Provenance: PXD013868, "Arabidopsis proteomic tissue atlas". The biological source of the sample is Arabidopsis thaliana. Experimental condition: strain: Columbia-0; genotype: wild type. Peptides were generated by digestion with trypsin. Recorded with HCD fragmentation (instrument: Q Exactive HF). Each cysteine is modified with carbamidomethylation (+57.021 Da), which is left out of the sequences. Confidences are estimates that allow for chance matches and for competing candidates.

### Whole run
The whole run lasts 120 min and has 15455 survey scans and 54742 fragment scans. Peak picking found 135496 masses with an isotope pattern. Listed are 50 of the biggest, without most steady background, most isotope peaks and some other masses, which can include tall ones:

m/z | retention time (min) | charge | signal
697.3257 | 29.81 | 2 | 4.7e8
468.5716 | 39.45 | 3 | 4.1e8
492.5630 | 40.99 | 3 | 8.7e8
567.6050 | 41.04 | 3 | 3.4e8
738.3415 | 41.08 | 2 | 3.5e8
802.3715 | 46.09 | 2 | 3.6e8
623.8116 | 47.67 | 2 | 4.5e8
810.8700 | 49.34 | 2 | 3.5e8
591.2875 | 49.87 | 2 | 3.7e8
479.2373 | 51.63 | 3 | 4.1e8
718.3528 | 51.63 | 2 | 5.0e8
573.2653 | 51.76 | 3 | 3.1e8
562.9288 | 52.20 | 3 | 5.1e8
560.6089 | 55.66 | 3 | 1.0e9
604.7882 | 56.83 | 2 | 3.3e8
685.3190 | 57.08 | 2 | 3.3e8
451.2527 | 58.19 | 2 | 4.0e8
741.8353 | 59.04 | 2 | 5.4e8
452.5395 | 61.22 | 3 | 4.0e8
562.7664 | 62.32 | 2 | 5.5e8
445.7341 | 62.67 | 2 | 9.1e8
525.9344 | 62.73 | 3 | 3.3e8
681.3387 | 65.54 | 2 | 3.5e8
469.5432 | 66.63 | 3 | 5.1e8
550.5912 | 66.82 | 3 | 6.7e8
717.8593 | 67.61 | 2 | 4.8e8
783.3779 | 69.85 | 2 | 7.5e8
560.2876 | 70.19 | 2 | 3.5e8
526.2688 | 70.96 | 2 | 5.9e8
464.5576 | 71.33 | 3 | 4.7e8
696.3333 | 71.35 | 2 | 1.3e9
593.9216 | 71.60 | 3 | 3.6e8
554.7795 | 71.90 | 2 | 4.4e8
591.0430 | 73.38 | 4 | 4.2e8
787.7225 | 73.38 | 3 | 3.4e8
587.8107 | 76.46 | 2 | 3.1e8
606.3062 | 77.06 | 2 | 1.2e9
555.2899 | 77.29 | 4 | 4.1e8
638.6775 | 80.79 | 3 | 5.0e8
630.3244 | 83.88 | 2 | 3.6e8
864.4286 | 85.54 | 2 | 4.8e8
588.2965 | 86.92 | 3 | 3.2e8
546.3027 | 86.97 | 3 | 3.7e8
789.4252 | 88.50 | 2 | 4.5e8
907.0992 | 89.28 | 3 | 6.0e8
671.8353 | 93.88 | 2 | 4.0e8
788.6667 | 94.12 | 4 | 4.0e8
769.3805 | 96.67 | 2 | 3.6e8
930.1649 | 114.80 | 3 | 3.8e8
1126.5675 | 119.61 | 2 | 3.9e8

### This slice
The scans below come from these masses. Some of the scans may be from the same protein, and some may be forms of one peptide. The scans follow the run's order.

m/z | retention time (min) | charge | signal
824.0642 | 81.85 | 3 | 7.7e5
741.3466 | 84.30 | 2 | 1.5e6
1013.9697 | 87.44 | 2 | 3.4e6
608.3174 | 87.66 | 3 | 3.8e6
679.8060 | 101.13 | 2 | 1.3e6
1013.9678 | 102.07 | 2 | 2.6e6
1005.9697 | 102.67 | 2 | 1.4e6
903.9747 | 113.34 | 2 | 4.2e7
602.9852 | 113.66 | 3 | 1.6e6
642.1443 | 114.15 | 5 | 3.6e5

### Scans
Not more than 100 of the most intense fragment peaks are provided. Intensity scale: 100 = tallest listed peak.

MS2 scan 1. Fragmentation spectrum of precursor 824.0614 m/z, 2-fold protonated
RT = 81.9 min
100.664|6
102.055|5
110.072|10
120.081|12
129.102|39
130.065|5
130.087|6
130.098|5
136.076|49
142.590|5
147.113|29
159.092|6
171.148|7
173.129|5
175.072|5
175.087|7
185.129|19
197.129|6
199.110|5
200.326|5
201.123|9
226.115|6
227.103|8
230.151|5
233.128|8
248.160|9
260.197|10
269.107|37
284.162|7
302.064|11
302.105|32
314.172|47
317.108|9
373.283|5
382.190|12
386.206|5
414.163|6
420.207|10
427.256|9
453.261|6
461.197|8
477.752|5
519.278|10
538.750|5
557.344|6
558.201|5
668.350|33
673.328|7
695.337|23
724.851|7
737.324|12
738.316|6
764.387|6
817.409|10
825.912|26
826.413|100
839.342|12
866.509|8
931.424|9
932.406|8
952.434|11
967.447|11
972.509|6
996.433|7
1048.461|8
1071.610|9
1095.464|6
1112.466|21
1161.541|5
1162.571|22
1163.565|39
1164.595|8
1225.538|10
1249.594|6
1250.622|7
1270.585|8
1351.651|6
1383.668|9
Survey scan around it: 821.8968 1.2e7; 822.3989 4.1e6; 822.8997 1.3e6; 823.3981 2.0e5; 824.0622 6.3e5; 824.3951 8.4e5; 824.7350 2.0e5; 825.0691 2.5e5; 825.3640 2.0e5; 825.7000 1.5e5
Rank 1: no peptide assigned

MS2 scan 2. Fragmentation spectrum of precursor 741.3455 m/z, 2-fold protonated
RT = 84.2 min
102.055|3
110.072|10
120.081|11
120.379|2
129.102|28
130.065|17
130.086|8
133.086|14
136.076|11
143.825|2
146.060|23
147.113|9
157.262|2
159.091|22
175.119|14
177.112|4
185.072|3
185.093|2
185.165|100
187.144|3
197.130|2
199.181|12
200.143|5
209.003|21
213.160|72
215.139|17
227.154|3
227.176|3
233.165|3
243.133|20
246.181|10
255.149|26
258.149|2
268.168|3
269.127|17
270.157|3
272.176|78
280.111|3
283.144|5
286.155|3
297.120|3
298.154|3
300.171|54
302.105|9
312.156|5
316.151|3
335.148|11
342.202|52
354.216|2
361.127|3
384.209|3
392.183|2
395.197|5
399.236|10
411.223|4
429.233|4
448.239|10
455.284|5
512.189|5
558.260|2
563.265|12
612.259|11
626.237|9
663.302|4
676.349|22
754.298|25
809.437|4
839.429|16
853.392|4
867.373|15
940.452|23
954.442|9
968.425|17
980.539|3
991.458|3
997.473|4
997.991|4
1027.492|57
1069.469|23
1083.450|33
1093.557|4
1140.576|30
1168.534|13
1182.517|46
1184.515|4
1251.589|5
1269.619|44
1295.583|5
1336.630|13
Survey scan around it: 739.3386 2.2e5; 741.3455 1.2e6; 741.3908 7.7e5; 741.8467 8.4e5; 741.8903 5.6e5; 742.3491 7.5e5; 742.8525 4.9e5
Rank 1: unidentified
Several fragments fit a peptide of similar m/z: VIELSTYIDSDVK [z=2] - 147.113 = y1 | 213.160 = b2 | 246.181 = y2 | 342.202 = b3 | 448.239 = y4 | 455.284 = b4 | 563.265 = y5 | 676.349 = y6 | 1027.492 = y9 | 1140.576 = y10 | 1269.619 = y11

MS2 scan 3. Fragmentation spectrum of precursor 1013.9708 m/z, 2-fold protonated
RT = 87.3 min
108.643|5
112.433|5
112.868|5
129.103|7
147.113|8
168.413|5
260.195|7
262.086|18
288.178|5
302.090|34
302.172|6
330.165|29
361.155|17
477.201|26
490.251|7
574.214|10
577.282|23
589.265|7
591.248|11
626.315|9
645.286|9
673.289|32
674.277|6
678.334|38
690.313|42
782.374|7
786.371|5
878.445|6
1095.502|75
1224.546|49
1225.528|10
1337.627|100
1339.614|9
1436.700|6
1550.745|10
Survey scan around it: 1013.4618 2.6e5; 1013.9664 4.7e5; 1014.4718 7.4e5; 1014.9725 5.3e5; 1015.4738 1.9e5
Rank 1: TDIM(+15.99)NVLEGCSLTSDDLK
P(correct): 99%
Source protein: Uncharacterized protein F9G14_50 (F9G14_50, Q9LZ11)
Ion assignments: 1337.627 = y12 | 1095.502 = y10 | 1224.546 = y11 | 690.313 = b6 | 678.334 = y6 | 673.289 = b6-NH3 | 330.165 = b3 | 477.201 = b4 | 577.282 = y5 | 262.086 = internal-M(+15.99)N | 361.155 = internal-M(+15.99)NV | 591.248 = b5 | 1550.745 = y14 | 574.214 = b5-NH3 | 626.315 = b6-CH4SO | 147.113 = y1 | 260.195 = y2 | 490.251 = y4 | 129.103 = y1-H2O | 878.445 = y8 | 1436.700 = y13 | 302.172 = a3 | 786.371 = b7-NH3

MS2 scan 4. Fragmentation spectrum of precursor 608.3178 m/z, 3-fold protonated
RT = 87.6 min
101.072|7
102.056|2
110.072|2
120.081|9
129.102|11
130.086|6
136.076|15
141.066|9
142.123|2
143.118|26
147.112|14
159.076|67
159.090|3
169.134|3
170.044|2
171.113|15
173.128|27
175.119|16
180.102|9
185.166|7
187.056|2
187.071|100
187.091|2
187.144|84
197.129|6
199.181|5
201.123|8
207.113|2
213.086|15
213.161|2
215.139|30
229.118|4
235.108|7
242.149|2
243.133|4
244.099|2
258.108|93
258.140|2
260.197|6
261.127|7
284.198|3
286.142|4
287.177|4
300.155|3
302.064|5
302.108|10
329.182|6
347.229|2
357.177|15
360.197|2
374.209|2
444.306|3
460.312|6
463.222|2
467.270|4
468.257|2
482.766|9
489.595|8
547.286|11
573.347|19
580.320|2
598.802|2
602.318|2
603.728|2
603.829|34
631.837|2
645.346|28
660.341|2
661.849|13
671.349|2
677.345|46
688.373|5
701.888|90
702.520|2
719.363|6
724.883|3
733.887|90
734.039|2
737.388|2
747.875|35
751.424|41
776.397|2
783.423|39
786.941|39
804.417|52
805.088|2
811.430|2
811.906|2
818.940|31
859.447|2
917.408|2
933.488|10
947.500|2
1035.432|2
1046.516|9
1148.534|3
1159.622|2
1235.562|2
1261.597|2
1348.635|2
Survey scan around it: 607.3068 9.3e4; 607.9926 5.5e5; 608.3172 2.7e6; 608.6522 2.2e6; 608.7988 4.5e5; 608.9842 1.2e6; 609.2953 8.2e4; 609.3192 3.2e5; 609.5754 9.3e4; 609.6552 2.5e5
Rank 1: DAAVLM(+15.99)IEYIDEIRR
P(correct): 99%
Source protein: Diaminopimelate decarboxylase 1, chloroplastic (LYSA1, Q949X7) (or a close relative)
Ion assignments: 187.071 = b2 | 258.108 = b3 | 701.888 = y11-CH4SO^2 | 733.887 = y11^2 | 159.076 = a2 | 677.345 = y10^2 | 751.424 = y12-CH4SO^2 | 783.423 = y12^2 | 786.941 = y13-CH4SO^2 | 603.829 = y9^2 | 818.940 = y13^2 | 215.139 = internal-IE-CO | 645.346 = y10-CH4SO^2 | 143.118 = internal-AV-CO | 573.347 = y4 | 175.119 = y1 | 171.113 = internal-AV | 357.177 = b4 | 136.076 = imm Y | 547.286 = y8^2 | 482.766 = y7^2 | 201.123 = internal-ID-CO | 261.127 = internal-LM(+15.99) | 185.166 = internal-VL-CO | 329.182 = a4 | 688.373 = y5 | 287.177 = y4^2 | 229.118 = internal-ID | 243.133 = internal-IE | 724.883 = y11-H2O^2 | 444.306 = y3 | 284.198 = internal-AVL | 602.318 = precursor-H2O^3 | 360.197 = internal-VLM(+15.99) | 242.149 = internal-AAV | 671.349 = y5-NH3 | 213.161 = internal-VL | 947.500 = y7-NH3 | 102.056 = imm E | 374.209 = internal-LM(+15.99)I

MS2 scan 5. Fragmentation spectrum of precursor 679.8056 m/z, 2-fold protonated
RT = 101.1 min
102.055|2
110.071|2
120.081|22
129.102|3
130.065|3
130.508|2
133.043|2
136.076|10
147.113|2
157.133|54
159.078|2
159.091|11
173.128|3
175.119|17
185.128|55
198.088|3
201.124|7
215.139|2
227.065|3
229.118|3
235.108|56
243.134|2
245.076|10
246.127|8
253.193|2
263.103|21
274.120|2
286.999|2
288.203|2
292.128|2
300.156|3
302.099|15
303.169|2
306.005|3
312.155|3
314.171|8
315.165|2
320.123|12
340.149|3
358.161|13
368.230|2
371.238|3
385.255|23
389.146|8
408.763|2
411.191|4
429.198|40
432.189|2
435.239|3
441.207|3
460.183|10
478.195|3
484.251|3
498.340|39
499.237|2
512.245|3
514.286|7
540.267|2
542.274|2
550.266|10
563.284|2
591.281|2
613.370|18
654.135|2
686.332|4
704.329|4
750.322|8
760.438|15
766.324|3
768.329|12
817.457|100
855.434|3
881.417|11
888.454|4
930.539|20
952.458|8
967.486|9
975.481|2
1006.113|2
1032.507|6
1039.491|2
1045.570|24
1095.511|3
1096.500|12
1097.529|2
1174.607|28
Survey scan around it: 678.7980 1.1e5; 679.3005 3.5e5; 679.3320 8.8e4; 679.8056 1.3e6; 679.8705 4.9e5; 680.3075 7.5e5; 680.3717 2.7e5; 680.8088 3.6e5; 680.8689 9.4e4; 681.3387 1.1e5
Rank 1: DFGSALW(+31.99)DM(+15.99)IR
P(correct): 90%
Source protein: hypothetical protein (AT9943_LOCUS9383, A0A7G2EKA0)
Ion assignments: 235.108 = a2 | 120.081 = imm F | 263.103 = b2 | 175.119 = y1 | 320.123 = b3 | 1096.500 = y9 | 768.329 = y5 | 881.417 = y6 | 159.091 = imm W | 460.183 = b5-H2O | 550.266 = y4 | 750.322 = y5-H2O | 389.146 = b4-H2O | 952.458 = y7 | 1032.507 = y9-CH4SO | 888.454 = y7-CH4SO | 478.195 = b5 | 435.239 = y3 | 371.238 = y3-CH4SO | 441.207 = y6^2 | 591.281 = b6 | 1039.491 = y8 | 292.128 = a3 | 288.203 = y2 | 563.284 = a6

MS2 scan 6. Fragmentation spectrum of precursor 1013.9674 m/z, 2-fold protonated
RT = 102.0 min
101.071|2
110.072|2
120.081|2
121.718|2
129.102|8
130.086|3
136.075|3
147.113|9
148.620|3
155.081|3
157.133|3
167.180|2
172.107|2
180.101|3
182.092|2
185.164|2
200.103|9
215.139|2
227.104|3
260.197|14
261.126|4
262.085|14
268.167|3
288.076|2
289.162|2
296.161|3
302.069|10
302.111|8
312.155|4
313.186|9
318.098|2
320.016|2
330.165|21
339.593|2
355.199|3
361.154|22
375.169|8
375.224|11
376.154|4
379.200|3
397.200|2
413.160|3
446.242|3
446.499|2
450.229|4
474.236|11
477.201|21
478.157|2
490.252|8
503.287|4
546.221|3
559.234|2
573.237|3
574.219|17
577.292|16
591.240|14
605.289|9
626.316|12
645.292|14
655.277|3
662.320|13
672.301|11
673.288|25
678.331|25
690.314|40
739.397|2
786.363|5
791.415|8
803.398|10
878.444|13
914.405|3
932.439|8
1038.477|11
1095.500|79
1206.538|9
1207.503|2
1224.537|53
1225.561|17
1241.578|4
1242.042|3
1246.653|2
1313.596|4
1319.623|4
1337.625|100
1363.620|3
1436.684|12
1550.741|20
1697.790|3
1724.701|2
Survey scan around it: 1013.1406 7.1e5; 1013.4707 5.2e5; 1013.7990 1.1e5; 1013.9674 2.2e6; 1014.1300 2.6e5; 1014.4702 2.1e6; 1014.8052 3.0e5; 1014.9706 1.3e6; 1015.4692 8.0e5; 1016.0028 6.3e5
Same precursor as scan 3, but 15 min later. Shared peaks include that scan's y4, y6, y8, y10, y11, y12, y13 and y14.
Rank 1: TDIM(+15.99)NVLEGCSLTSDDLK
P(correct): 99%
Source protein: Uncharacterized protein F9G14_50 (F9G14_50, Q9LZ11)
Ion assignments: 1337.625 = y12 | 1095.500 = y10 | 1224.537 = y11 | 690.314 = b6 | 673.288 = b6-NH3 | 678.331 = y6 | 361.154 = internal-M(+15.99)NV | 330.165 = b3 | 477.201 = b4 | 1550.741 = y14 | 574.219 = b5-NH3 | 260.197 = y2 | 591.240 = b5 | 262.085 = internal-M(+15.99)N | 878.444 = y8 | 662.320 = a6 | 626.316 = b6-CH4SO | 1436.684 = y13 | 1038.477 = y9 | 474.236 = internal-IM(+15.99)NV | 672.301 = b6-H2O | 375.224 = y3 | 803.398 = b7 | 1206.538 = y11-H2O | 147.113 = y1 | 129.102 = y1-H2O | 791.415 = y7 | 932.439 = b8 | 375.169 = internal-IM(+15.99)N | 490.252 = y4 | 786.363 = b7-NH3 | 261.126 = internal-IM(+15.99) | 376.154 = internal-DIM(+15.99) | 1319.623 = y12-H2O | 312.155 = b3-H2O | 1697.790 = y15 | 130.086 = y1-NH3 | 573.237 = b5-H2O | 1207.503 = y11-NH3 | 739.397 = b7-CH4SO | 215.139 = internal-LT

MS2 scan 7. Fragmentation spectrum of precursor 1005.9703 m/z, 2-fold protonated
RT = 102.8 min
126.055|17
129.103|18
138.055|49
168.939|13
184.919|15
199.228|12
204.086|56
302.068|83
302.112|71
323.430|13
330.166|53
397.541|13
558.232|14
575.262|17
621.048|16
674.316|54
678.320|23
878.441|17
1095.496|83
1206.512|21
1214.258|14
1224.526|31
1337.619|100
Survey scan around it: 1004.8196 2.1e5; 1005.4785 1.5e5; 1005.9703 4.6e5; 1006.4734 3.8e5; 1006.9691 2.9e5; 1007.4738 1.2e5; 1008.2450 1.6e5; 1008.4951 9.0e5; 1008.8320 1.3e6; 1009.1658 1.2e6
Relative to scan 6, this peptide measures about 15.99 Da lighter. Shared peaks include scan 6's b3, y6, y8, y10, y11 and y12. Shifted by that mass: that scan's b6 to 674.316.
Rank 1: TDIMNVLEGCSLTSDDLK
P(correct): 90%
Source protein: Uncharacterized protein F9G14_50 (F9G14_50, Q9LZ11)
Ion assignments: 1337.619 = y12 | 1095.496 = y10 | 674.316 = b6 | 330.166 = b3 | 1224.526 = y11 | 678.320 = y6 | 1206.512 = y11-H2O | 129.103 = y1-H2O | 878.441 = y8

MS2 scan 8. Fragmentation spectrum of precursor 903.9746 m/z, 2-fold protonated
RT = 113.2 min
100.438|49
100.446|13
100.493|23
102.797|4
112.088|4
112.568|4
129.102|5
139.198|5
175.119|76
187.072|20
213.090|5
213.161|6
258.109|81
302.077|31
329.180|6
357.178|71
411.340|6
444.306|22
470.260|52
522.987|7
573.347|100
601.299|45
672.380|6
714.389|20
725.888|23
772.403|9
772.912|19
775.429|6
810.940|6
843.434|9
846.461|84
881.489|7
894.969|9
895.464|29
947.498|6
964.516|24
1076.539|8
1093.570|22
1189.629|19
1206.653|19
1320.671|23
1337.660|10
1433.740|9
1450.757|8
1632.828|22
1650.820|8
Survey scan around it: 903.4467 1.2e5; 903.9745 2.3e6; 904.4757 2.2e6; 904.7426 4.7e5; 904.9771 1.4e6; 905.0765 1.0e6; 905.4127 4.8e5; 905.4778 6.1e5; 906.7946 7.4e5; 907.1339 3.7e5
Compared with scan 4, the neutral mass is about 16.00 Da lighter. Shared peaks include that scan's b2, b3, b4, y1, y3 and y4. Moved by the same mass, divided by the ion's charge: that scan's y11^2 to 725.888, y12^2 to 775.429, y13^2 to 810.940.
Rank 1: DAAVLMIEYIDEIRR
P(correct): 99%
Source protein: Diaminopimelate decarboxylase 1, chloroplastic (LYSA1, Q949X7) (or a close relative)
Ion assignments: 573.347 = y4 | 846.461 = y14^2 | 258.109 = b3 | 175.119 = y1 | 357.178 = b4 | 470.260 = b5 | 601.299 = b6 | 895.464 = precursor-NH3^2 | 964.516 = y7 | 725.888 = y11^2 | 1320.671 = y10-NH3 | 444.306 = y3 | 1093.570 = y8 | 1632.828 = b14 | 187.072 = b2 | 714.389 = b7 | 1189.629 = y9-NH3 | 1206.653 = y9 | 1433.740 = y11-NH3 | 843.434 = b8 | 894.969 = precursor-H2O^2 | 1450.757 = y11 | 1076.539 = y8-NH3 | 947.498 = y7-NH3 | 775.429 = y12^2 | 810.940 = y13^2 | 213.161 = internal-VL | 329.180 = a4 | 112.088 = imm R-NH3

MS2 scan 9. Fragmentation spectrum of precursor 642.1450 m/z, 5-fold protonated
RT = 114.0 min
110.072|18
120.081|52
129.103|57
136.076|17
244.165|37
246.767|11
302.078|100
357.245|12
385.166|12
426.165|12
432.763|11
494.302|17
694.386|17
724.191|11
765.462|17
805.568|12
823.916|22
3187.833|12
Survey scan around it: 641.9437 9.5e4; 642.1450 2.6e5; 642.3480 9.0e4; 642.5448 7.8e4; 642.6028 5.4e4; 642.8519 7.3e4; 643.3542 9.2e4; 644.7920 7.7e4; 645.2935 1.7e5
Rank 1: DFIHDIGEKLEGTIGFGKPTADVSAIHIPK with an M+1 precursor
P(correct): 60%
Source protein: hypothetical protein (AT9943_LOCUS9383, A0A7G2EKA0), if the peptide is right
Ion assignments: 120.081 = imm F | 244.165 = y2 | 110.072 = imm H | 494.302 = y4 | 385.166 = internal-PTAD | 357.245 = y3 | 432.763 = y8^2

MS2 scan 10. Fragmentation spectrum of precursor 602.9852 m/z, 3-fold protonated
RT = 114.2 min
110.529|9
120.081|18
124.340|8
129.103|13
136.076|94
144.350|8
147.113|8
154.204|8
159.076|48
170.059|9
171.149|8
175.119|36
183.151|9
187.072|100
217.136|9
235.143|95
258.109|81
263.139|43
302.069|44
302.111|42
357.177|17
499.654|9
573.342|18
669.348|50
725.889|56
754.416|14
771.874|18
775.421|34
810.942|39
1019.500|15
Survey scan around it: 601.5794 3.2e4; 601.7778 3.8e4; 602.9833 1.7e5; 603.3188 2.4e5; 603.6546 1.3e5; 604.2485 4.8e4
Same neutral mass as scan 8, in a different charge state. Recurring here: scan 8's b2, b3, b4, y1, y4, y11^2, y12^2 and y13^2.
Rank 1: DAAVLMIEYIDEIRR
P(correct): 90%
Source protein: Diaminopimelate decarboxylase 1, chloroplastic (LYSA1, Q949X7) (or a close relative)
Ion assignments: 187.072 = b2 | 136.076 = imm Y | 258.109 = b3 | 725.889 = y11^2 | 669.348 = y10^2 | 159.076 = a2 | 810.942 = y13^2 | 175.119 = y1 | 775.421 = y12^2 | 573.342 = y4 | 357.177 = b4

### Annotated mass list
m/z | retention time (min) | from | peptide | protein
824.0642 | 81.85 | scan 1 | unknown | -
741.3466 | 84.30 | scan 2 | unknown | -
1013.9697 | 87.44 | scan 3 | TDIM(+15.99)NVLEGCSLTSDDLK | Uncharacterized protein F9G14_50 (Q9LZ11)
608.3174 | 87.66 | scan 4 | DAAVLM(+15.99)IEYIDEIRR | LYSA1 (or a close relative)
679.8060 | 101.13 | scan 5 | DFGSALW(+31.99)DM(+15.99)IR | hypothetical protein (A0A7G2EKA0)
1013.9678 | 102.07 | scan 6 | TDIM(+15.99)NVLEGCSLTSDDLK | Uncharacterized protein F9G14_50 (Q9LZ11)
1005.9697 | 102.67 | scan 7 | TDIMNVLEGCSLTSDDLK | Uncharacterized protein F9G14_50 (Q9LZ11)
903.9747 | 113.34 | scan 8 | DAAVLMIEYIDEIRR | LYSA1 (or a close relative)
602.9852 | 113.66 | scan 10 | DAAVLMIEYIDEIRR | LYSA1 (or a close relative)
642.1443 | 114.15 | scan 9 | DFIHDIGEKLEGTIGFGKPTADVSAIHIPK with an M+1 precursor (uncertain) | hypothetical protein (A0A7G2EKA0), if the peptide is right